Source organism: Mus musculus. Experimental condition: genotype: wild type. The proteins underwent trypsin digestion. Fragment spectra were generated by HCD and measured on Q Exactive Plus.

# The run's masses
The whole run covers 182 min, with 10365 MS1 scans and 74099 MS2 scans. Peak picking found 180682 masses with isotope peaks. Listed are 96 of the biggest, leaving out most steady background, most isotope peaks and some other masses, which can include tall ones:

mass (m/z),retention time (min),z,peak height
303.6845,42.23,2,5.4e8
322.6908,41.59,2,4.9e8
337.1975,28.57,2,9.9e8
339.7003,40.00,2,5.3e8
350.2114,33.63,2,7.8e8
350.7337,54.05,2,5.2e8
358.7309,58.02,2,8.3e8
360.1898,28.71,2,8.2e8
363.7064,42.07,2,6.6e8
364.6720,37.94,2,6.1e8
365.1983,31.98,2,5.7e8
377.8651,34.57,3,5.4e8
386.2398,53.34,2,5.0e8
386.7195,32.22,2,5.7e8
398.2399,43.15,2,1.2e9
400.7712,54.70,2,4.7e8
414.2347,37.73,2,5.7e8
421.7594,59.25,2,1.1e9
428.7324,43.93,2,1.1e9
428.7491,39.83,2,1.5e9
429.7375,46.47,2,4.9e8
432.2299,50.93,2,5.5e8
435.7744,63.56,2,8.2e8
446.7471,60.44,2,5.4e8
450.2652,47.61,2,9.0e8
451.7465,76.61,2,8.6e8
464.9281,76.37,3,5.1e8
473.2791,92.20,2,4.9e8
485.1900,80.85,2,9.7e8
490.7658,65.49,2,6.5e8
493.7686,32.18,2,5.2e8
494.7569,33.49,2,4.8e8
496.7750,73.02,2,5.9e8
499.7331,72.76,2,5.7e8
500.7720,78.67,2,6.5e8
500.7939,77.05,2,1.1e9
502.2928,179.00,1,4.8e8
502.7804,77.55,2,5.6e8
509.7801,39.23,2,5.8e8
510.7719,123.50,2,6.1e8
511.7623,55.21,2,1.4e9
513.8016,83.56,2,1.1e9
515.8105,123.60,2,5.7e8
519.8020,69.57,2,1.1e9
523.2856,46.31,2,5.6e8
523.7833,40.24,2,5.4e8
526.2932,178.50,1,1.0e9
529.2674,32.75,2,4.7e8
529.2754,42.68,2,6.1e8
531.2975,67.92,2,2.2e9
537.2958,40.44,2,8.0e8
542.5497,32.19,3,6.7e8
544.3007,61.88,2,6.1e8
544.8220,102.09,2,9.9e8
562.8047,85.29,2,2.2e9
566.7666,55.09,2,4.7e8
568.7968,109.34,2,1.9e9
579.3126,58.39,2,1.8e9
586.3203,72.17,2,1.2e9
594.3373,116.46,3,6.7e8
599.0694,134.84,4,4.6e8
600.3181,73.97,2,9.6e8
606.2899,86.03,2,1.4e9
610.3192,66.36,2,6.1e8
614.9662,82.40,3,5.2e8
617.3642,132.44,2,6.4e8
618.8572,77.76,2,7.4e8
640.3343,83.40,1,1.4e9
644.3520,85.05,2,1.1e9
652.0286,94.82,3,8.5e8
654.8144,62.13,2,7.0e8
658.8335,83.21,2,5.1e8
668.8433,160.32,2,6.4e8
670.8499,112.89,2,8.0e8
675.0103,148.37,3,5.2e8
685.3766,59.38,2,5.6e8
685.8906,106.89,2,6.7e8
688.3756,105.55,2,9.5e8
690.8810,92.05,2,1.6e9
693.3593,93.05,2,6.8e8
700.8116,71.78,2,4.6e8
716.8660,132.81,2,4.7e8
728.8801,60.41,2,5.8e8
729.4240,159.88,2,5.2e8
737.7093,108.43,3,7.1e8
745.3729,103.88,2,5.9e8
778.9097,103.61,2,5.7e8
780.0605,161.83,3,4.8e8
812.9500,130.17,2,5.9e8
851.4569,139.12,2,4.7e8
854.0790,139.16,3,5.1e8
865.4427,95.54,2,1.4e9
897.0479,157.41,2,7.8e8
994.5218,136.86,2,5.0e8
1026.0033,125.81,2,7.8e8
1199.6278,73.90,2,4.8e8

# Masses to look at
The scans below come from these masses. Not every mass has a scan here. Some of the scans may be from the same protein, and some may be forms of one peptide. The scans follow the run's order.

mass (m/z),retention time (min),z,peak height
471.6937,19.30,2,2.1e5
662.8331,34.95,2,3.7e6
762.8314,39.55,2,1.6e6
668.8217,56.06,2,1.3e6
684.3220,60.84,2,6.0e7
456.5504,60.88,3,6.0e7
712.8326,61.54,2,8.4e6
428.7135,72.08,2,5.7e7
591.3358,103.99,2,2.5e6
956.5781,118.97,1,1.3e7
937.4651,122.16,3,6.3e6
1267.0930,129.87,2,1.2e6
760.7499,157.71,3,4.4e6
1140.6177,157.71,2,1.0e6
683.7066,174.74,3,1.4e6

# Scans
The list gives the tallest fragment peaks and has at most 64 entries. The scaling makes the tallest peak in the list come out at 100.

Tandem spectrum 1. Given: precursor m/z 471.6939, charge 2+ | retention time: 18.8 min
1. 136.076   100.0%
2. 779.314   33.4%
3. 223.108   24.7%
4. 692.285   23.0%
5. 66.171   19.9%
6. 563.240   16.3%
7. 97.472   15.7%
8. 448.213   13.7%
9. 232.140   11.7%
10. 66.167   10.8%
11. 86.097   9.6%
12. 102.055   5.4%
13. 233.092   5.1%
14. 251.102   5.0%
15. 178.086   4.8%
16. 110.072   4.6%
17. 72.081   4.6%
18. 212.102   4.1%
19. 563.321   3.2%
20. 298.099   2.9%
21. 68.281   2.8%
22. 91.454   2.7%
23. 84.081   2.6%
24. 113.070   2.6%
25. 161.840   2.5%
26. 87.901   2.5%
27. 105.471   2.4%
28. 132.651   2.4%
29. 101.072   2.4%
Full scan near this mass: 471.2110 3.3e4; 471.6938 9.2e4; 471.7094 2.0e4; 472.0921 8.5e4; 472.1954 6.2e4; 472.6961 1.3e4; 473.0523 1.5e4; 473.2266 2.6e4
Putative peptide: YSEDSEGR - 99%
From: Inward rectifier potassium channel 16 (Kcnj16, Q9Z307)
Fragment annotation:
1. 136.076   100.0% imm. Y
2. 779.314   33.4% y7
3. 223.108   24.7% a2
4. 692.285   23.0% y6
5. 66.171   19.9% ?
6. 563.240   16.3% y5
7. 97.472   15.7% ?
8. 448.213   13.7% y4
9. 232.140   11.7% y2
10. 66.167   10.8% ?
11. 86.097   9.6% ?
12. 102.055   5.4% imm. E
13. 233.092   5.1% b2-18
14. 251.102   5.0% b2
15. 178.086   4.8% ?
16. 110.072   4.6% ?
17. 72.081   4.6% ?
18. 212.102   4.1% ?
19. 563.321   3.2% ?
20. 298.099   2.9% ?
21. 68.281   2.8% ?
22. 91.454   2.7% ?
23. 84.081   2.6% ?
24. 113.070   2.6% ?
25. 161.840   2.5% ?
26. 87.901   2.5% ?
27. 105.471   2.4% ?
28. 132.651   2.4% ?
29. 101.072   2.4% ?

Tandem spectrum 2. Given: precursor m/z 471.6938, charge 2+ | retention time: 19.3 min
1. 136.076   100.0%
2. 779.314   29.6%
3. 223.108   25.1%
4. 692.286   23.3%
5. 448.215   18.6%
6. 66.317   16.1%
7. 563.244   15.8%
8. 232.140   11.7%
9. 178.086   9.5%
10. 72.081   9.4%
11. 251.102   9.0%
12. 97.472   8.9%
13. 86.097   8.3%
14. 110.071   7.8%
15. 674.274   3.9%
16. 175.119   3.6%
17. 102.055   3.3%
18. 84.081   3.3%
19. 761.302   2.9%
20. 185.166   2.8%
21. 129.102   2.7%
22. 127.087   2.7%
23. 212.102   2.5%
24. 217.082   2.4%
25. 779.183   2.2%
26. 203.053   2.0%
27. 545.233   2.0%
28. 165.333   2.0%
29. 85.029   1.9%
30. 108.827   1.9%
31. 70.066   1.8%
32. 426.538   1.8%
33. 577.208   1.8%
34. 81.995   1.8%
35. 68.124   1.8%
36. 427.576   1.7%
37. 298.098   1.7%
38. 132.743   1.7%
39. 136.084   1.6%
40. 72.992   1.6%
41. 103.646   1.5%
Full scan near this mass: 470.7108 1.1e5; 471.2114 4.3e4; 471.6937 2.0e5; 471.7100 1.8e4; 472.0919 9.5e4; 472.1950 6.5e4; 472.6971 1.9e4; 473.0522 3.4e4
Same precursor as scan 1. Shared peaks include that scan's b2, y2, y4, y5, y6 and y7.
Putative peptide: YSEDSEGR - 99%
From: Inward rectifier potassium channel 16 (Kcnj16, Q9Z307)
Fragment annotation:
1. 136.076   100.0% imm. Y
2. 779.314   29.6% y7
3. 223.108   25.1% a2
4. 692.286   23.3% y6
5. 448.215   18.6% y4
6. 66.317   16.1% ?
7. 563.244   15.8% y5
8. 232.140   11.7% y2
9. 178.086   9.5% ?
10. 72.081   9.4% ?
11. 251.102   9.0% b2
12. 97.472   8.9% ?
13. 86.097   8.3% ?
14. 110.071   7.8% ?
15. 674.274   3.9% y6-18
16. 175.119   3.6% y1
17. 102.055   3.3% imm. E
18. 84.081   3.3% ?
19. 761.302   2.9% y7-18
20. 185.166   2.8% ?
21. 129.102   2.7% ?
22. 127.087   2.7% ?
23. 212.102   2.5% ?
24. 217.082   2.4% int(SE)
25. 779.183   2.2% ?
26. 203.053   2.0% ?
27. 545.233   2.0% y5-18
28. 165.333   2.0% ?
29. 85.029   1.9% ?
30. 108.827   1.9% ?
31. 70.066   1.8% ?
32. 426.538   1.8% ?
33. 577.208   1.8% ?
34. 81.995   1.8% ?
35. 68.124   1.8% ?
36. 427.576   1.7% ?
37. 298.098   1.7% ?
38. 132.743   1.7% ?
39. 136.084   1.6% ?
40. 72.992   1.6% ?
41. 103.646   1.5% ?

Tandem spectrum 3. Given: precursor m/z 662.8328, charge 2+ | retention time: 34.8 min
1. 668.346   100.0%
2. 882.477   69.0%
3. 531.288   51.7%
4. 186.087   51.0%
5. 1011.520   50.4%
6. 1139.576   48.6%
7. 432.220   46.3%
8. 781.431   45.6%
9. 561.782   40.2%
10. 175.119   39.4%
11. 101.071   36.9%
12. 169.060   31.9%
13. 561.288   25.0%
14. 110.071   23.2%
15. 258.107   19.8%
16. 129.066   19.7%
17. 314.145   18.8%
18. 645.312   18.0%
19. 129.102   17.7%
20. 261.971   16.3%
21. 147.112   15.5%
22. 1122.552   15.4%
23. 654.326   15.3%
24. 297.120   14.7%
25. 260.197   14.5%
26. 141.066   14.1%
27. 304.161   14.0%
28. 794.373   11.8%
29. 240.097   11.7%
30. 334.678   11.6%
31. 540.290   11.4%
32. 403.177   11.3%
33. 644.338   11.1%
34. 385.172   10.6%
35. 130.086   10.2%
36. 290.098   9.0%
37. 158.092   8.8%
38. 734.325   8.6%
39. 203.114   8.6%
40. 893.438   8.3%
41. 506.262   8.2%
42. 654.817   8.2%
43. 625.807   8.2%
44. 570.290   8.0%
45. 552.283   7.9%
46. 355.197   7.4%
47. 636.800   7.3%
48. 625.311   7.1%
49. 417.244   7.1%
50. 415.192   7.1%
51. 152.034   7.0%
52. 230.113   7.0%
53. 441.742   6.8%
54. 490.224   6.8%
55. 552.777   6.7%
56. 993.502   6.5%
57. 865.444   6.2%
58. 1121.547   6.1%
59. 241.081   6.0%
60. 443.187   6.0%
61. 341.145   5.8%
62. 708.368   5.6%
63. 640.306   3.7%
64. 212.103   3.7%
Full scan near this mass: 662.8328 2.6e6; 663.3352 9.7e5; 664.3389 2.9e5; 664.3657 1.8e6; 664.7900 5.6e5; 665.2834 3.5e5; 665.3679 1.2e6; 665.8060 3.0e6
Putative peptide: GQQETLHVQER - 99%
From: Mitochondrial adenyl nucleotide antiporter SLC25A23 (Slc25a23, Q6GQS1)
Fragment annotation:
1. 668.346   100.0% y5
2. 882.477   69.0% y7
3. 531.288   51.7% y4
4. 186.087   51.0% b2
5. 1011.520   50.4% y8
6. 1139.576   48.6% y9
7. 432.220   46.3% y3
8. 781.431   45.6% y6
9. 561.782   40.2% y9-17^2+
10. 175.119   39.4% y1
11. 101.071   36.9% imm. Q
12. 169.060   31.9% b2-17
13. 561.288   25.0% y9-18^2+
14. 110.071   23.2% imm. H
15. 258.107   19.8% int(QE)
16. 129.066   19.7% ?
17. 314.145   18.8% b3
18. 645.312   18.0% ?
19. 129.102   17.7% ?
20. 261.971   16.3% ?
21. 147.112   15.5% ?
22. 1122.552   15.4% y9-17
23. 654.326   15.3% ?
24. 297.120   14.7% b3-17
25. 260.197   14.5% ?
26. 141.066   14.1% ?
27. 304.161   14.0% y2
28. 794.373   11.8% b7
29. 240.097   11.7% int(QE-18)
30. 334.678   11.6% y5^2+
31. 540.290   11.4% ?
32. 403.177   11.3% ?
33. 644.338   11.1% ?
34. 385.172   10.6% ?
35. 130.086   10.2% ?
36. 290.098   9.0% ?
37. 158.092   8.8% a2
38. 734.325   8.6% ?
39. 203.114   8.6% ?
40. 893.438   8.3% b8
41. 506.262   8.2% y8^2+
42. 654.817   8.2% ?
43. 625.807   8.2% y10-17^2+
44. 570.290   8.0% y9^2+
45. 552.283   7.9% ?
46. 355.197   7.4% ?
47. 636.800   7.3% ?
48. 625.311   7.1% y10-18^2+
49. 417.244   7.1% ?
50. 415.192   7.1% y3-17
51. 152.034   7.0% ?
52. 230.113   7.0% int(QE-28)
53. 441.742   6.8% y7^2+
54. 490.224   6.8% ?
55. 552.777   6.7% ?
56. 993.502   6.5% y8-18
57. 865.444   6.2% y7-17
58. 1121.547   6.1% ?
59. 241.081   6.0% ?
60. 443.187   6.0% b4
61. 341.145   5.8% ?
62. 708.368   5.6% ?
63. 640.306   3.7% ?
64. 212.103   3.7% ?

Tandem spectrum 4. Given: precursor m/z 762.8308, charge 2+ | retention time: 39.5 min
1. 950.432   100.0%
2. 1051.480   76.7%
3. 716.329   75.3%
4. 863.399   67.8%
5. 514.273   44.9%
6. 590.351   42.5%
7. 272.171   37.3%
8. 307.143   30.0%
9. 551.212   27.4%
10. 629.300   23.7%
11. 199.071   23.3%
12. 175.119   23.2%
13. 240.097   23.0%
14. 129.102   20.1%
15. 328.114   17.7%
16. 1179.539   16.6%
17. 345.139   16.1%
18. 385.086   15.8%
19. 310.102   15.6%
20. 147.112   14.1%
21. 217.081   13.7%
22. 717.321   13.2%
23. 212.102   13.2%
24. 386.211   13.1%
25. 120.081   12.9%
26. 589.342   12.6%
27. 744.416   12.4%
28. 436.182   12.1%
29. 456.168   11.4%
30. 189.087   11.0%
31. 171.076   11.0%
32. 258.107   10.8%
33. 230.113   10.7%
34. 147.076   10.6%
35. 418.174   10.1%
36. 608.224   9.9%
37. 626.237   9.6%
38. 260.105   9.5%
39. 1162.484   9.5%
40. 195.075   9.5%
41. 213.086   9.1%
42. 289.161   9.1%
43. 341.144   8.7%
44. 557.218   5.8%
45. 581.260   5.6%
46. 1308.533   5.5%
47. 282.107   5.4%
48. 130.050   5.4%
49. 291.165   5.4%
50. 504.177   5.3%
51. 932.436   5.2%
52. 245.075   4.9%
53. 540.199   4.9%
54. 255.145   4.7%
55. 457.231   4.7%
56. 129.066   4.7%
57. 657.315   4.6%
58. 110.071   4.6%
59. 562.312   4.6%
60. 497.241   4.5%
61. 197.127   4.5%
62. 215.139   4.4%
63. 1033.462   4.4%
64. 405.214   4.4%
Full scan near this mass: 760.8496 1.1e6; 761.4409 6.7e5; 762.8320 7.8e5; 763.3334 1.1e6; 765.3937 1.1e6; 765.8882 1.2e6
Putative peptide: ESEQTSFSDQNPR - 99%
From: Rho guanine nucleotide exchange factor 33 (Arhgef33, Q8BW86)
Fragment annotation:
1. 950.432   100.0% y8
2. 1051.480   76.7% y9
3. 716.329   75.3% y6
4. 863.399   67.8% y7
5. 514.273   44.9% y4
6. 590.351   42.5% ?
7. 272.171   37.3% y2
8. 307.143   30.0% ?
9. 551.212   27.4% ?
10. 629.300   23.7% y5
11. 199.071   23.3% b2-18
12. 175.119   23.2% y1
13. 240.097   23.0% int(EQ-18)
14. 129.102   20.1% ?
15. 328.114   17.7% b3-18
16. 1179.539   16.6% y10
17. 345.139   16.1% int(SEQ)
18. 385.086   15.8% ?
19. 310.102   15.6% ?
20. 147.112   14.1% ?
21. 217.081   13.7% b2
22. 717.321   13.2% ?
23. 212.102   13.2% int(NP)
24. 386.211   13.1% y3
25. 120.081   12.9% imm. F
26. 589.342   12.6% ?
27. 744.416   12.4% ?
28. 436.182   12.1% ?
29. 456.168   11.4% b4-18
30. 189.087   11.0% a2
31. 171.076   11.0% ?
32. 258.107   10.8% int(EQ)
33. 230.113   10.7% int(QT)
34. 147.076   10.6% ?
35. 418.174   10.1% ?
36. 608.224   9.9% ?
37. 626.237   9.6% ?
38. 260.105   9.5% ?
39. 1162.484   9.5% ?
40. 195.075   9.5% ?
41. 213.086   9.1% ?
42. 289.161   9.1% ?
43. 341.144   8.7% ?
44. 557.218   5.8% b5-18
45. 581.260   5.6% ?
46. 1308.533   5.5% ?
47. 282.107   5.4% ?
48. 130.050   5.4% ?
49. 291.165   5.4% ?
50. 504.177   5.3% ?
51. 932.436   5.2% ?
52. 245.075   4.9% ?
53. 540.199   4.9% ?
54. 255.145   4.7% y2-17
55. 457.231   4.7% ?
56. 129.066   4.7% ?
57. 657.315   4.6% ?
58. 110.071   4.6% ?
59. 562.312   4.6% ?
60. 497.241   4.5% y4-17
61. 197.127   4.5% ?
62. 215.139   4.4% ?
63. 1033.462   4.4% y9-18
64. 405.214   4.4% ?

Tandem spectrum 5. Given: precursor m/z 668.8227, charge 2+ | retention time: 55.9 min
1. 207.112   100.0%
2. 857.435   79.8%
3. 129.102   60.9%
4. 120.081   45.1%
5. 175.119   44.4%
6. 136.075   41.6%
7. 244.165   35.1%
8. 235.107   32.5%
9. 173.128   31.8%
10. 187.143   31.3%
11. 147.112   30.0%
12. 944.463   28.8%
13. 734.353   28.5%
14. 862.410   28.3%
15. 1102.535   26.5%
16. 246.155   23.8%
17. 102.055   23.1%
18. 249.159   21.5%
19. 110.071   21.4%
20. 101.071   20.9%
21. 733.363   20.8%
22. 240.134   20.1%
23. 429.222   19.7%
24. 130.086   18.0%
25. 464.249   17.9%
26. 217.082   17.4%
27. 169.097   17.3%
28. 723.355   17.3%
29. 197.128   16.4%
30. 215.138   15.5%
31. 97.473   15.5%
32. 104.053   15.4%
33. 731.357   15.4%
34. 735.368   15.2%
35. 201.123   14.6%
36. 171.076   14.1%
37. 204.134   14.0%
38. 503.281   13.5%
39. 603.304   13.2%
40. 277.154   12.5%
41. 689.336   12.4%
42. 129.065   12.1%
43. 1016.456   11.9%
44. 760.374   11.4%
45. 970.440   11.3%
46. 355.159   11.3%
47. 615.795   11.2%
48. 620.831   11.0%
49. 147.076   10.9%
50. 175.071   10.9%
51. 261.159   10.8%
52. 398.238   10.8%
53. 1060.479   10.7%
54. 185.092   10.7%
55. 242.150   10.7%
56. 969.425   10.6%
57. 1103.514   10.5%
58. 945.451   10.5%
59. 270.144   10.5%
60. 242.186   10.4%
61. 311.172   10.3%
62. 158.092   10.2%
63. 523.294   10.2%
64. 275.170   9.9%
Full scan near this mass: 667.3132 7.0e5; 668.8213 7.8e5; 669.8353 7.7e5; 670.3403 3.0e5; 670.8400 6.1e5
Putative peptide: SFGTSPAADNIEK - 99%
From: OCIA domain-containing protein 1 (Ociad1, Q9CRD0)
Fragment annotation:
1. 207.112   100.0% a2
2. 857.435   79.8% y8
3. 129.102   60.9% y1-18
4. 120.081   45.1% imm. F
5. 175.119   44.4% ?
6. 136.075   41.6% ?
7. 244.165   35.1% ?
8. 235.107   32.5% b2
9. 173.128   31.8% ?
10. 187.143   31.3% ?
11. 147.112   30.0% y1
12. 944.463   28.8% y9
13. 734.353   28.5% ?
14. 862.410   28.3% ?
15. 1102.535   26.5% y11
16. 246.155   23.8% ?
17. 102.055   23.1% imm. E
18. 249.159   21.5% ?
19. 110.071   21.4% ?
20. 101.071   20.9% ?
21. 733.363   20.8% ?
22. 240.134   20.1% int(PAA)
23. 429.222   19.7% y8^2+
24. 130.086   18.0% y1-17
25. 464.249   17.9% ?
26. 217.082   17.4% ?
27. 169.097   17.3% ?
28. 723.355   17.3% ?
29. 197.128   16.4% ?
30. 215.138   15.5% ?
31. 97.473   15.5% ?
32. 104.053   15.4% ?
33. 731.357   15.4% ?
34. 735.368   15.2% ?
35. 201.123   14.6% ?
36. 171.076   14.1% ?
37. 204.134   14.0% ?
38. 503.281   13.5% y4
39. 603.304   13.2% ?
40. 277.154   12.5% ?
41. 689.336   12.4% ?
42. 129.065   12.1% ?
43. 1016.456   11.9% ?
44. 760.374   11.4% y7
45. 970.440   11.3% ?
46. 355.159   11.3% int(PAAD)
47. 615.795   11.2% ?
48. 620.831   11.0% ?
49. 147.076   10.9% ?
50. 175.071   10.9% ?
51. 261.159   10.8% ?
52. 398.238   10.8% ?
53. 1060.479   10.7% ?
54. 185.092   10.7% ?
55. 242.150   10.7% ?
56. 969.425   10.6% ?
57. 1103.514   10.5% ?
58. 945.451   10.5% ?
59. 270.144   10.5% ?
60. 242.186   10.4% ?
61. 311.172   10.3% ?
62. 158.092   10.2% ?
63. 523.294   10.2% ?
64. 275.170   9.9% ?

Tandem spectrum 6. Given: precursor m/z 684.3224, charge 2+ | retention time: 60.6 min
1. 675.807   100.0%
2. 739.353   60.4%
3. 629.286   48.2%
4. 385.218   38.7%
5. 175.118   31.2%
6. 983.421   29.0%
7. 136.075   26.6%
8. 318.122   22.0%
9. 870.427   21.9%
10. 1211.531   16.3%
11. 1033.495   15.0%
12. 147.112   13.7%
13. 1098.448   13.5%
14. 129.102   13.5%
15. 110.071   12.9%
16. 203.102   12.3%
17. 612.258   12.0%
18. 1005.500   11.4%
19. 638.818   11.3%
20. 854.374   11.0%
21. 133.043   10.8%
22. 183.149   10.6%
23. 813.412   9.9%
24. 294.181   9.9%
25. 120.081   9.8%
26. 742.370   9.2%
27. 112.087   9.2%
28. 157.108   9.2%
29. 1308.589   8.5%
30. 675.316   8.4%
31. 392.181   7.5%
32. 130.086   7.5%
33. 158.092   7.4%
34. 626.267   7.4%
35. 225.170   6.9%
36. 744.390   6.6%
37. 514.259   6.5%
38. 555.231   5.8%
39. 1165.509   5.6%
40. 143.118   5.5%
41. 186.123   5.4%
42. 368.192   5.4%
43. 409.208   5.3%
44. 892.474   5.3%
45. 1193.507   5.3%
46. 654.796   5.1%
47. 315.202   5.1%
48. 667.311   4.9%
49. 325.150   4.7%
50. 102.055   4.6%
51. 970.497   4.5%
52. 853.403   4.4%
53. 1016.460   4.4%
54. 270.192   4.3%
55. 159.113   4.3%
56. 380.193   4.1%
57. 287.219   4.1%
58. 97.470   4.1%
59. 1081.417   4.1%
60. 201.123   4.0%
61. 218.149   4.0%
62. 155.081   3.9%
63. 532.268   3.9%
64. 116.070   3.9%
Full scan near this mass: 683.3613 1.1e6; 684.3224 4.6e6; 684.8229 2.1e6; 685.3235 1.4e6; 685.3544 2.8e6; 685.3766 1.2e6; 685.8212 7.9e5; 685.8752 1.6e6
Putative peptide: RLDEDLAGYC[Carbamidomethyl]R - 99%
From: 2',3'-cyclic-nucleotide 3'-phosphodiesterase (Cnp, P16330)
Fragment annotation:
1. 675.807   100.0% parent-17^2+
2. 739.353   60.4% y6
3. 629.286   48.2% b5
4. 385.218   38.7% b3
5. 175.118   31.2% y1
6. 983.421   29.0% y8
7. 136.075   26.6% imm. Y
8. 318.122   22.0% y2-17
9. 870.427   21.9% b8
10. 1211.531   16.3% y10
11. 1033.495   15.0% b9
12. 147.112   13.7% ?
13. 1098.448   13.5% y9
14. 129.102   13.5% ?
15. 110.071   12.9% ?
16. 203.102   12.3% ?
17. 612.258   12.0% b5-17
18. 1005.500   11.4% a9
19. 638.818   11.3% ?
20. 854.374   11.0% y7
21. 133.043   10.8% imm. C(cam)
22. 183.149   10.6% ?
23. 813.412   9.9% b7
24. 294.181   9.9% ?
25. 120.081   9.8% ?
26. 742.370   9.2% b6
27. 112.087   9.2% imm. R-17
28. 157.108   9.2% y1-18
29. 1308.589   8.5% ?
30. 675.316   8.4% parent-18^2+
31. 392.181   7.5% ?
32. 130.086   7.5% ?
33. 158.092   7.4% y1-17
34. 626.267   7.4% y5
35. 225.170   6.9% ?
36. 744.390   6.6% ?
37. 514.259   6.5% b4
38. 555.231   5.8% y4
39. 1165.509   5.6% ?
40. 143.118   5.5% ?
41. 186.123   5.4% ?
42. 368.192   5.4% b3-17
43. 409.208   5.3% ?
44. 892.474   5.3% ?
45. 1193.507   5.3% ?
46. 654.796   5.1% ?
47. 315.202   5.1% ?
48. 667.311   4.9% ?
49. 325.150   4.7% ?
50. 102.055   4.6% imm. E
51. 970.497   4.5% ?
52. 853.403   4.4% b8-17
53. 1016.460   4.4% b9-17
54. 270.192   4.3% b2
55. 159.113   4.3% ?
56. 380.193   4.1% ?
57. 287.219   4.1% ?
58. 97.470   4.1% ?
59. 1081.417   4.1% y9-17
60. 201.123   4.0% ?
61. 218.149   4.0% ?
62. 155.081   3.9% ?
63. 532.268   3.9% ?
64. 116.070   3.9% ?

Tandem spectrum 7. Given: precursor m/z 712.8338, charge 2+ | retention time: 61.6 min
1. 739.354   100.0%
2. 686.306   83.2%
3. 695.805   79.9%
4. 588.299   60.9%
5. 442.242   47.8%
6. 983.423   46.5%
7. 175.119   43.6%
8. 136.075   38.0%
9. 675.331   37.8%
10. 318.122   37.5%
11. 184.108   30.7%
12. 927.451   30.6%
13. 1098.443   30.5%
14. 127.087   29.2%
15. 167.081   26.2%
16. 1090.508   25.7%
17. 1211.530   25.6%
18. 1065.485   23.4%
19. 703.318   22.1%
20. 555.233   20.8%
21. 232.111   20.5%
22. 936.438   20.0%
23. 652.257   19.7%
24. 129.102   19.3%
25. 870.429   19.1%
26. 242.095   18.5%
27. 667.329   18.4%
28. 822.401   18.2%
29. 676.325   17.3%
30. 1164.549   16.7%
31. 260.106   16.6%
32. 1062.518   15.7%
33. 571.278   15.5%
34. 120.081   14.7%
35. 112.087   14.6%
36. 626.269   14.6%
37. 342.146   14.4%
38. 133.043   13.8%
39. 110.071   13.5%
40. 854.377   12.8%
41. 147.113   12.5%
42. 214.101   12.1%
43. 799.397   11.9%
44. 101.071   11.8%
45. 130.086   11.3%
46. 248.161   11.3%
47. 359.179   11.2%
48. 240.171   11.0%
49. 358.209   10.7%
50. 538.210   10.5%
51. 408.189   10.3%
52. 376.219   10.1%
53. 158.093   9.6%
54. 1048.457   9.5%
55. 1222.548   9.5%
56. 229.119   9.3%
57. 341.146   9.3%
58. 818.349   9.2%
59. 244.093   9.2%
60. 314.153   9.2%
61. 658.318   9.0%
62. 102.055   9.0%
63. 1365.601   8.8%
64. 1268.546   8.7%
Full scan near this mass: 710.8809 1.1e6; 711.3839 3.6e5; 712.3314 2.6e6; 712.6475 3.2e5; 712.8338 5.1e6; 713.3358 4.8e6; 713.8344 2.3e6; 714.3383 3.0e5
Relative to scan 6, the neutral mass is about 57.02 Da heavier. Recurring here: scan 6's y1, y4, y5, y6, y7, y8, y9 and y10. Shifted by that mass: scan 6's b3 to 442.242, b4 to 571.278, b5 to 686.306, b6 to 799.397, b7 to 870.429.
Putative peptide: [Carbamidomethyl]-RLDEDLAGYC[Carbamidomethyl]R - 70%
From: 2',3'-cyclic-nucleotide 3'-phosphodiesterase (Cnp, P16330), if the peptide is right
Fragment annotation:
1. 739.354   100.0% y6
2. 686.306   83.2% b5
3. 695.805   79.9% ?
4. 588.299   60.9% ?
5. 442.242   47.8% b3
6. 983.423   46.5% y8
7. 175.119   43.6% y1
8. 136.075   38.0% imm. Y
9. 675.331   37.8% ?
10. 318.122   37.5% y2-17
11. 184.108   30.7% ?
12. 927.451   30.6% b8
13. 1098.443   30.5% y9
14. 127.087   29.2% ?
15. 167.081   26.2% ?
16. 1090.508   25.7% b9
17. 1211.530   25.6% y10
18. 1065.485   23.4% ?
19. 703.318   22.1% ?
20. 555.233   20.8% y4
21. 232.111   20.5% ?
22. 936.438   20.0% ?
23. 652.257   19.7% ?
24. 129.102   19.3% ?
25. 870.429   19.1% b7
26. 242.095   18.5% ?
27. 667.329   18.4% ?
28. 822.401   18.2% ?
29. 676.325   17.3% ?
30. 1164.549   16.7% ?
31. 260.106   16.6% ?
32. 1062.518   15.7% a9
33. 571.278   15.5% b4
34. 120.081   14.7% ?
35. 112.087   14.6% imm. R-17
36. 626.269   14.6% y5
37. 342.146   14.4% ?
38. 133.043   13.8% imm. C(cam)
39. 110.071   13.5% ?
40. 854.377   12.8% y7
41. 147.113   12.5% ?
42. 214.101   12.1% ?
43. 799.397   11.9% b6
44. 101.071   11.8% ?
45. 130.086   11.3% ?
46. 248.161   11.3% ?
47. 359.179   11.2% ?
48. 240.171   11.0% ?
49. 358.209   10.7% ?
50. 538.210   10.5% y4-17
51. 408.189   10.3% ?
52. 376.219   10.1% ?
53. 158.093   9.6% y1-17
54. 1048.457   9.5% ?
55. 1222.548   9.5% ?
56. 229.119   9.3% int(LD)
57. 341.146   9.3% ?
58. 818.349   9.2% ?
59. 244.093   9.2% ?
60. 314.153   9.2% ?
61. 658.318   9.0% a5
62. 102.055   9.0% imm. E
63. 1365.601   8.8% ?
64. 1268.546   8.7% ?

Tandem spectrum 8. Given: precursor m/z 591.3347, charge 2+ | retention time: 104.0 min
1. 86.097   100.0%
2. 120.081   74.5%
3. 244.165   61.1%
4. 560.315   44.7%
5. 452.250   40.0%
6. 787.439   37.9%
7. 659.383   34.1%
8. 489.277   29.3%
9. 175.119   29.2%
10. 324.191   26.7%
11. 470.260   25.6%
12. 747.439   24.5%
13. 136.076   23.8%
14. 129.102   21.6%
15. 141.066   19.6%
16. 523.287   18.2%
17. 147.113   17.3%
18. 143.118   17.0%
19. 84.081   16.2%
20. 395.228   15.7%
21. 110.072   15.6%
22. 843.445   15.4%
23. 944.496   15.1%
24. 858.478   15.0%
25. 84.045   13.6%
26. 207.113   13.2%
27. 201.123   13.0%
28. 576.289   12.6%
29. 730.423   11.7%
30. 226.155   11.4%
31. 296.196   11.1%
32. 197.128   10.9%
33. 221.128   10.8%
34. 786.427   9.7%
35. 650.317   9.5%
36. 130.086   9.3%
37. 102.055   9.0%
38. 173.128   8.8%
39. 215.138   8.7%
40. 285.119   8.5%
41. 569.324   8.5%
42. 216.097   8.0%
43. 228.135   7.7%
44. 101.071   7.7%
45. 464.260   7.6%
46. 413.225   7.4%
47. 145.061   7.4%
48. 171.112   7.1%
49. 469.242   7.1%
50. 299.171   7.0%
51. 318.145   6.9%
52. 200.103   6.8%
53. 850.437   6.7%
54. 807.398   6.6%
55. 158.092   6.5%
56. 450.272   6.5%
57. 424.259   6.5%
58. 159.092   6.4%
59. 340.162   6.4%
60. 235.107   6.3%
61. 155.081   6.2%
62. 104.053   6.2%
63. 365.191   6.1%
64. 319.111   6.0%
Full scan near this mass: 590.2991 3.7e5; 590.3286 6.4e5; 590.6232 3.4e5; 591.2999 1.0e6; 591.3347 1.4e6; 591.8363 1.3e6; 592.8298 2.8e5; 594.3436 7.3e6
Putative peptide: [Gln->pyro-Glu]-QLVAGAVAGAVSR - 99%
From: Mitochondrial adenyl nucleotide antiporter SLC25A23 (Slc25a23, Q6GQS1)
Fragment annotation:
1. 86.097   100.0% imm. L/I
2. 120.081   74.5% ?
3. 244.165   61.1% ?
4. 560.315   44.7% y6
5. 452.250   40.0% b5
6. 787.439   37.9% y9
7. 659.383   34.1% y7
8. 489.277   29.3% y5
9. 175.119   29.2% y1
10. 324.191   26.7% b3
11. 470.260   25.6% ?
12. 747.439   24.5% ?
13. 136.076   23.8% ?
14. 129.102   21.6% ?
15. 141.066   19.6% ?
16. 523.287   18.2% b6
17. 147.113   17.3% ?
18. 143.118   17.0% int(VA-28)
19. 84.081   16.2% ?
20. 395.228   15.7% b4
21. 110.072   15.6% ?
22. 843.445   15.4% ?
23. 944.496   15.1% ?
24. 858.478   15.0% y10
25. 84.045   13.6% a1
26. 207.113   13.2% b2-18
27. 201.123   13.0% ?
28. 576.289   12.6% ?
29. 730.423   11.7% y8
30. 226.155   11.4% ?
31. 296.196   11.1% a3
32. 197.128   10.9% a2
33. 221.128   10.8% ?
34. 786.427   9.7% ?
35. 650.317   9.5% ?
36. 130.086   9.3% ?
37. 102.055   9.0% ?
38. 173.128   8.8% ?
39. 215.138   8.7% ?
40. 285.119   8.5% ?
41. 569.324   8.5% ?
42. 216.097   8.0% ?
43. 228.135   7.7% int(VAG)
44. 101.071   7.7% imm. Q
45. 464.260   7.6% ?
46. 413.225   7.4% ?
47. 145.061   7.4% ?
48. 171.112   7.1% int(VA)
49. 469.242   7.1% ?
50. 299.171   7.0% int(VAGA)
51. 318.145   6.9% ?
52. 200.103   6.8% int(AGA)
53. 850.437   6.7% ?
54. 807.398   6.6% ?
55. 158.092   6.5% y1-17
56. 450.272   6.5% ?
57. 424.259   6.5% ?
58. 159.092   6.4% ?
59. 340.162   6.4% ?
60. 235.107   6.3% ?
61. 155.081   6.2% ?
62. 104.053   6.2% ?
63. 365.191   6.1% ?
64. 319.111   6.0% ?
Probable co-eluting peptide: FSTFSGSITGPLYTHR/3 at m/z 590.97, with 235.107 is b2, 413.225 is y3, 576.289 is y4, 786.427 is y6, 843.445 is y7, 944.496 is y8

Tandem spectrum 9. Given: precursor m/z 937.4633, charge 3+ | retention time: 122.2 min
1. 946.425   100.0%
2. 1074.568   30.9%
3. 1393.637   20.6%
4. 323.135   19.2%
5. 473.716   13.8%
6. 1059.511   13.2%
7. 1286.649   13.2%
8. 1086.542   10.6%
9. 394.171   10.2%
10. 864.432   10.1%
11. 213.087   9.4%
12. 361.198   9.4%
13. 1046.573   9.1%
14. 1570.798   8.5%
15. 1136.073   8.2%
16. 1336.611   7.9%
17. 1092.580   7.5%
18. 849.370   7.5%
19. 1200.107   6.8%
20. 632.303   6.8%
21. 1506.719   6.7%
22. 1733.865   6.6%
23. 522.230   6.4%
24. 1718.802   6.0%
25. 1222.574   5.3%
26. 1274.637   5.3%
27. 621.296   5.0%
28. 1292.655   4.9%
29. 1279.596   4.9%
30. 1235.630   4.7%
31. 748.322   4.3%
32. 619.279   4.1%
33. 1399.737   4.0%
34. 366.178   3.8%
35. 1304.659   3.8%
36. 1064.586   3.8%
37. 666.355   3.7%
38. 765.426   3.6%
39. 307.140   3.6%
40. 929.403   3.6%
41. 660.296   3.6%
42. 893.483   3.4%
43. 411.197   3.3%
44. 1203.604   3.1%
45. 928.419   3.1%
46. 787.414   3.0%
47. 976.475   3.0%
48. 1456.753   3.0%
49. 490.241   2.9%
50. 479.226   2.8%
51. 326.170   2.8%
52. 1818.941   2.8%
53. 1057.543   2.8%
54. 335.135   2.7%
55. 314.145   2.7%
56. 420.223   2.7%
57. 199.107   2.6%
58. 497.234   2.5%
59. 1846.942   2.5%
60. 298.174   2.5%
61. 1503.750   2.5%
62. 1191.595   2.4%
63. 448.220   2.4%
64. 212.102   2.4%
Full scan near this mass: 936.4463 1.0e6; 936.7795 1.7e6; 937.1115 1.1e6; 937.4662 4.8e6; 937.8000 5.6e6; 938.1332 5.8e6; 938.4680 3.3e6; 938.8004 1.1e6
Putative peptide: EPNAQVSRPIPDIGGGYIPTEEEWR - 99%
From: OCIA domain-containing protein 1 (Ociad1, Q9CRD0)
Fragment annotation:
1. 946.425   100.0% y7
2. 1074.568   30.9% b10-18
3. 1393.637   20.6% y12
4. 323.135   19.2% b3-18
5. 473.716   13.8% y7^2+
6. 1059.511   13.2% y8
7. 1286.649   13.2% b12-18
8. 1086.542   10.6% y19^2+
9. 394.171   10.2% b4-18
10. 864.432   10.1% b8-18
11. 213.087   9.4% int(PD)
12. 361.198   9.4% y2
13. 1046.573   9.1% ?
14. 1570.798   8.5% b16-18
15. 1136.073   8.2% y20^2+
16. 1336.611   7.9% y11
17. 1092.580   7.5% b10
18. 849.370   7.5% y6
19. 1200.107   6.8% y21^2+
20. 632.303   6.8% ?
21. 1506.719   6.7% y13
22. 1733.865   6.6% b17-18
23. 522.230   6.4% b5-18
24. 1718.802   6.0% y15
25. 1222.574   5.3% y9
26. 1274.637   5.3% ?
27. 621.296   5.0% b6-18
28. 1292.655   4.9% y23^2+
29. 1279.596   4.9% y10
30. 1235.630   4.7% y22^2+
31. 748.322   4.3% y5
32. 619.279   4.1% y4
33. 1399.737   4.0% b13-18
34. 366.178   3.8% ?
35. 1304.659   3.8% b12
36. 1064.586   3.8% a10
37. 666.355   3.7% ?
38. 765.426   3.6% ?
39. 307.140   3.6% ?
40. 929.403   3.6% y7-17
41. 660.296   3.6% y11-17^2+
42. 893.483   3.4% ?
43. 411.197   3.3% int(PNAQ)
44. 1203.604   3.1% ?
45. 928.419   3.1% y7-18
46. 787.414   3.0% ?
47. 976.475   3.0% ?
48. 1456.753   3.0% b14-18
49. 490.241   2.9% y3
50. 479.226   2.8% ?
51. 326.170   2.8% int(IPD)
52. 1818.941   2.8% ?
53. 1057.543   2.8% ?
54. 335.135   2.7% int(GGGY)
55. 314.145   2.7% int(NAQ)
56. 420.223   2.7% ?
57. 199.107   2.6% a2
58. 497.234   2.5% int(PDIGGG)
59. 1846.942   2.5% b18-18
60. 298.174   2.5% ?
61. 1503.750   2.5% ?
62. 1191.595   2.4% y21-17^2+
63. 448.220   2.4% ?
64. 212.102   2.4% int(PN)

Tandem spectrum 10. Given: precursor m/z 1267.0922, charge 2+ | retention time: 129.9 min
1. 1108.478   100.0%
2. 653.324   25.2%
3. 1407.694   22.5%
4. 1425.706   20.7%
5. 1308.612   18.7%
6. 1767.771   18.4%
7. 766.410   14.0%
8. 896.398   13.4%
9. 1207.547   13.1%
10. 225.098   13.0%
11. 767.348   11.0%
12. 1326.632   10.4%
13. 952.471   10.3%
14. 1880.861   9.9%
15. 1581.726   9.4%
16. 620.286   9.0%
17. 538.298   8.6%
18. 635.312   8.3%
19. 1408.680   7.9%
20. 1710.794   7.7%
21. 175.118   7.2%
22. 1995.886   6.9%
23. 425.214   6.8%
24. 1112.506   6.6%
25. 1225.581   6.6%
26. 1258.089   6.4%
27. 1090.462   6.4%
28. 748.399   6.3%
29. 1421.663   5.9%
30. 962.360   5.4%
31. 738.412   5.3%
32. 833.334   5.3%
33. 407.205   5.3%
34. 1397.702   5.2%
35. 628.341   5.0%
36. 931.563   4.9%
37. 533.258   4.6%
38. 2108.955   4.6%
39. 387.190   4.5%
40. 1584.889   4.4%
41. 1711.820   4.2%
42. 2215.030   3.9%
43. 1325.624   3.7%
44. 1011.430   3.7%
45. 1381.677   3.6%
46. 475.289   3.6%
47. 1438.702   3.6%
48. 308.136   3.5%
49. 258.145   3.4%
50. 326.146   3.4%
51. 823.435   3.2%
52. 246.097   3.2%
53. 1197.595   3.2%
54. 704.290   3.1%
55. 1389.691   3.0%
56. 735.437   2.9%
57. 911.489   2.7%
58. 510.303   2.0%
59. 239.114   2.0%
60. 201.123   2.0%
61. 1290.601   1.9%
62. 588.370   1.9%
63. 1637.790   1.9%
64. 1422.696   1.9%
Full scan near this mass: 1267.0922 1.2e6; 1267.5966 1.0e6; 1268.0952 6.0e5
Putative peptide: HSTVLDIGEC[Carbamidomethyl]LTVPDEFSQEEK - 99%
From: Mitochondrial adenyl nucleotide antiporter SLC25A23 (Slc25a23, Q6GQS1)
Fragment annotation:
1. 1108.478   100.0% y9
2. 653.324   25.2% b6
3. 1407.694   22.5% b13-18
4. 1425.706   20.7% b13
5. 1308.612   18.7% y11
6. 1767.771   18.4% y15
7. 766.410   14.0% b7
8. 896.398   13.4% y7
9. 1207.547   13.1% y10
10. 225.098   13.0% b2
11. 767.348   11.0% y6
12. 1326.632   10.4% b12
13. 952.471   10.3% b9
14. 1880.861   9.9% y16
15. 1581.726   9.4% y13
16. 620.286   9.0% y5
17. 538.298   8.6% b5
18. 635.312   8.3% b6-18
19. 1408.680   7.9% ?
20. 1710.794   7.7% ?
21. 175.118   7.2% ?
22. 1995.886   6.9% y17
23. 425.214   6.8% b4
24. 1112.506   6.6% b10
25. 1225.581   6.6% b11
26. 1258.089   6.4% parent-18^2+
27. 1090.462   6.4% y9-18
28. 748.399   6.3% b7-18
29. 1421.663   5.9% y12
30. 962.360   5.4% ?
31. 738.412   5.3% a7
32. 833.334   5.3% ?
33. 407.205   5.3% b4-18
34. 1397.702   5.2% a13
35. 628.341   5.0% ?
36. 931.563   4.9% ?
37. 533.258   4.6% y4
38. 2108.955   4.6% y18
39. 387.190   4.5% y3-18
40. 1584.889   4.4% ?
41. 1711.820   4.2% ?
42. 2215.030   3.9% ?
43. 1325.624   3.7% ?
44. 1011.430   3.7% y8
45. 1381.677   3.6% ?
46. 475.289   3.6% ?
47. 1438.702   3.6% ?
48. 308.136   3.5% b3-18
49. 258.145   3.4% y2-18
50. 326.146   3.4% b3
51. 823.435   3.2% b8
52. 246.097   3.2% ?
53. 1197.595   3.2% a11
54. 704.290   3.1% int(PDEFSQ)
55. 1389.691   3.0% ?
56. 735.437   2.9% ?
57. 911.489   2.7% ?
58. 510.303   2.0% a5
59. 239.114   2.0% ?
60. 201.123   2.0% int(TV)
61. 1290.601   1.9% y11-18
62. 588.370   1.9% ?
63. 1637.790   1.9% b15
64. 1422.696   1.9% ?

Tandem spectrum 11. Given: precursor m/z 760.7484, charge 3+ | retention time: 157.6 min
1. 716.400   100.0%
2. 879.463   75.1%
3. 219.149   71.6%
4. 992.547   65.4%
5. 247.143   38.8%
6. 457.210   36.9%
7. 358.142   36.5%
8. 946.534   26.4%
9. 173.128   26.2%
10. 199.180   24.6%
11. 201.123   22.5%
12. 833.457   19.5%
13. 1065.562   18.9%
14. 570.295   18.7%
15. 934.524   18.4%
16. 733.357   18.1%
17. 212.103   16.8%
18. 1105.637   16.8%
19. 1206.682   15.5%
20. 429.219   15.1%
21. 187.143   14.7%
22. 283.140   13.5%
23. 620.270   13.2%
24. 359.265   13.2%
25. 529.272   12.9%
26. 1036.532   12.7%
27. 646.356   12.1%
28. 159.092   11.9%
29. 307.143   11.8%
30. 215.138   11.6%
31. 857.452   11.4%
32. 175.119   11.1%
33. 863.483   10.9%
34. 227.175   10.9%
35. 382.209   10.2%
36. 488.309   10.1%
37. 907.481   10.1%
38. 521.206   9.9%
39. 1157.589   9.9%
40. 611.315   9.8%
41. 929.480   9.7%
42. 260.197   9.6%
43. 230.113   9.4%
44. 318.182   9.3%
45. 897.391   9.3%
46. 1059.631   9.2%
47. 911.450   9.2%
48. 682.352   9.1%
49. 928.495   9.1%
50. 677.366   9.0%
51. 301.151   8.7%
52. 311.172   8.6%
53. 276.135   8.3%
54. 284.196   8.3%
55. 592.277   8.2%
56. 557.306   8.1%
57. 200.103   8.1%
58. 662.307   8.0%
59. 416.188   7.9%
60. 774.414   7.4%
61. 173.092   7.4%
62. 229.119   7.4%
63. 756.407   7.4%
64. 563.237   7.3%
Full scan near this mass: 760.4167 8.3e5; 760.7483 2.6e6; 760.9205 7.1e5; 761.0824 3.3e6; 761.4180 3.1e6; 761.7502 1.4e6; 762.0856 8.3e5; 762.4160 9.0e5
Putative peptide: FVAGSLAGATAQTIIYPMEVLK - 99%
From: Mitochondrial adenyl nucleotide antiporter SLC25A23 (Slc25a23, Q6GQS1)
Fragment annotation:
1. 716.400   100.0% y6
2. 879.463   75.1% y7
3. 219.149   71.6% a2
4. 992.547   65.4% y8
5. 247.143   38.8% b2
6. 457.210   36.9% int(PMEV)
7. 358.142   36.5% int(PME)
8. 946.534   26.4% ?
9. 173.128   26.2% int(SL-28)
10. 199.180   24.6% int(II-28)
11. 201.123   22.5% int(SL)
12. 833.457   19.5% ?
13. 1065.562   18.9% ?
14. 570.295   18.7% int(PMEVL)
15. 934.524   18.4% ?
16. 733.357   18.1% ?
17. 212.103   16.8% int(QT-18)
18. 1105.637   16.8% y9
19. 1206.682   15.5% y10
20. 429.219   15.1% ?
21. 187.143   14.7% int(TI-28)
22. 283.140   13.5% int(TAQ-18)
23. 620.270   13.2% ?
24. 359.265   13.2% y3
25. 529.272   12.9% ?
26. 1036.532   12.7% ?
27. 646.356   12.1% b7
28. 159.092   11.9% ?
29. 307.143   11.8% ?
30. 215.138   11.6% int(TI)
31. 857.452   11.4% b10-18
32. 175.119   11.1% ?
33. 863.483   10.9% ?
34. 227.175   10.9% int(II)
35. 382.209   10.2% ?
36. 488.309   10.1% y4
37. 907.481   10.1% ?
38. 521.206   9.9% int(YPME)
39. 1157.589   9.9% b13-18
40. 611.315   9.8% ?
41. 929.480   9.7% ?
42. 260.197   9.6% y2
43. 230.113   9.4% int(QT)
44. 318.182   9.3% b3
45. 897.391   9.3% ?
46. 1059.631   9.2% ?
47. 911.450   9.2% ?
48. 682.352   9.1% ?
49. 928.495   9.1% b11-18
50. 677.366   9.0% ?
51. 301.151   8.7% int(TAQ)
52. 311.172   8.6% ?
53. 276.135   8.3% ?
54. 284.196   8.3% ?
55. 592.277   8.2% ?
56. 557.306   8.1% b6-18
57. 200.103   8.1% int(AQ)
58. 662.307   8.0% ?
59. 416.188   7.9% ?
60. 774.414   7.4% b9
61. 173.092   7.4% int(AT)
62. 229.119   7.4% int(EV)
63. 756.407   7.4% b9-18
64. 563.237   7.3% ?

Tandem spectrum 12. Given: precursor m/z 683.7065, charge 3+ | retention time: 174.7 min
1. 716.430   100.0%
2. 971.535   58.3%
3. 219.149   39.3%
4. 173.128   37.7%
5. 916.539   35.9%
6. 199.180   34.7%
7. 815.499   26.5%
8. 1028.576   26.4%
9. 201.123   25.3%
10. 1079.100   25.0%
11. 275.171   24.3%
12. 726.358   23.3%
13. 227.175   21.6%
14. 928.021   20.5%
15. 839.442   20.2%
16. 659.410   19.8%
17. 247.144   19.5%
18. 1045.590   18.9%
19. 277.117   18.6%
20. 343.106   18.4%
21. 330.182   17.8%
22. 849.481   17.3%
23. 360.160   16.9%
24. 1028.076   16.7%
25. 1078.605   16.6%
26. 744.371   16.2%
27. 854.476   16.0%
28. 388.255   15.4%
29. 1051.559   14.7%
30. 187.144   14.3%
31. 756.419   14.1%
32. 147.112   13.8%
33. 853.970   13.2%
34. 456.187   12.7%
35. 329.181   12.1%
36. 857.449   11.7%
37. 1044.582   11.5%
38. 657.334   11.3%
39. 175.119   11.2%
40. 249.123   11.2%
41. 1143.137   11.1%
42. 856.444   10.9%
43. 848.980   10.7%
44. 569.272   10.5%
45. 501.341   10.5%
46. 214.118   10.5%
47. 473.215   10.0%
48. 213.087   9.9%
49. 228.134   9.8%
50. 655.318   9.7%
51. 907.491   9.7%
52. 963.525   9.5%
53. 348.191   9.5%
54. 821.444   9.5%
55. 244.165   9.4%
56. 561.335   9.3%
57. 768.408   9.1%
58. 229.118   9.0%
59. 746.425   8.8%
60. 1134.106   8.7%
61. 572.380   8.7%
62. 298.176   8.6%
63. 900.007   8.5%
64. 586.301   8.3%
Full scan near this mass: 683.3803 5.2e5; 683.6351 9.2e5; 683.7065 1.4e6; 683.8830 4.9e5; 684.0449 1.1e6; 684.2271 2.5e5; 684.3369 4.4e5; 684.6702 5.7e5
Putative peptide: QAC[Carbamidomethyl]ILASIFETVGSALLGAK - 99%
From: Sodium-dependent phosphate transporter 1 (Slc20a1, Q61609)
Fragment annotation:
1. 716.430   100.0% y8
2. 971.535   58.3% ?
3. 219.149   39.3% ?
4. 173.128   37.7% ?
5. 916.539   35.9% y10
6. 199.180   34.7% int(IL-28)
7. 815.499   26.5% y9
8. 1028.576   26.4% ?
9. 201.123   25.3% y2-17
10. 1079.100   25.0% ?
11. 275.171   24.3% y3
12. 726.358   23.3% b7-18
13. 227.175   21.6% int(IL)
14. 928.021   20.5% ?
15. 839.442   20.2% b8-18
16. 659.410   19.8% y7
17. 247.144   19.5% ?
18. 1045.590   18.9% y11
19. 277.117   18.6% int(FE)
20. 343.106   18.4% b3-17
21. 330.182   17.8% int(SIF-18)
22. 849.481   17.3% ?
23. 360.160   16.9% ?
24. 1028.076   16.7% ?
25. 1078.605   16.6% ?
26. 744.371   16.2% b7
27. 854.476   16.0% ?
28. 388.255   15.4% y4
29. 1051.559   14.7% ?
30. 187.144   14.3% ?
31. 756.419   14.1% ?
32. 147.112   13.8% y1
33. 853.970   13.2% ?
34. 456.187   12.7% b4-17
35. 329.181   12.1% int(GSAL)
36. 857.449   11.7% b8
37. 1044.582   11.5% ?
38. 657.334   11.3% b6
39. 175.119   11.2% ?
40. 249.123   11.2% int(FE-28)
41. 1143.137   11.1% ?
42. 856.444   10.9% ?
43. 848.980   10.7% ?
44. 569.272   10.5% b5-17
45. 501.341   10.5% y5
46. 214.118   10.5% ?
47. 473.215   10.0% b4
48. 213.087   9.9% ?
49. 228.134   9.8% ?
50. 655.318   9.7% ?
51. 907.491   9.7% ?
52. 963.525   9.5% ?
53. 348.191   9.5% int(SIF)
54. 821.444   9.5% ?
55. 244.165   9.4% ?
56. 561.335   9.3% ?
57. 768.408   9.1% ?
58. 229.118   9.0% ?
59. 746.425   8.8% ?
60. 1134.106   8.7% ?
61. 572.380   8.7% y6
62. 298.176   8.6% ?
63. 900.007   8.5% ?
64. 586.301   8.3% b5

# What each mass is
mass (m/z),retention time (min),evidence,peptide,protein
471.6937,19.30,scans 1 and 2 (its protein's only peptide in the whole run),YSEDSEGR,Kcnj16 (rests on one peptide)
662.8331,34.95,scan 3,GQQETLHVQER,Slc25a23
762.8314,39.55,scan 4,ESEQTSFSDQNPR,Arhgef33
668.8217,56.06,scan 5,SFGTSPAADNIEK,Ociad1
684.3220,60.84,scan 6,RLDEDLAGYC[Carbamidomethyl]R,Cnp
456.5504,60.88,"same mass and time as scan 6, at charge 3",RLDEDLAGYC[Carbamidomethyl]R,Cnp
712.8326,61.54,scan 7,[Carbamidomethyl]-RLDEDLAGYC[Carbamidomethyl]R (uncertain),"Cnp, if the peptide is right"
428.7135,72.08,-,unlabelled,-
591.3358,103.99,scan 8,[Gln->pyro-Glu]-QLVAGAVAGAVSR,Slc25a23
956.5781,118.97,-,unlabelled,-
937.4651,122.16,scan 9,EPNAQVSRPIPDIGGGYIPTEEEWR,Ociad1
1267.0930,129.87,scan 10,HSTVLDIGEC[Carbamidomethyl]LTVPDEFSQEEK,Slc25a23
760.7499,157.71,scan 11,FVAGSLAGATAQTIIYPMEVLK,Slc25a23
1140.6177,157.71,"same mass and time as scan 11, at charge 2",FVAGSLAGATAQTIIYPMEVLK,Slc25a23
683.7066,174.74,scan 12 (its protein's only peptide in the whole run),QAC[Carbamidomethyl]ILASIFETVGSALLGAK,Slc20a1 (rests on one peptide)

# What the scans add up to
- Scans 3, 8, 10 and 11: 4 peptides of Mitochondrial adenyl nucleotide antiporter SLC25A23 (Slc25a23, Q6GQS1). These scans cover residues 158-179, 187-199 and 271-303 of its 467 residues.
- Scans 5 and 9: 2 peptides of OCIA domain-containing protein 1 (Ociad1, Q9CRD0). These scans cover residues 9-33 and 143-155 of its 247 residues.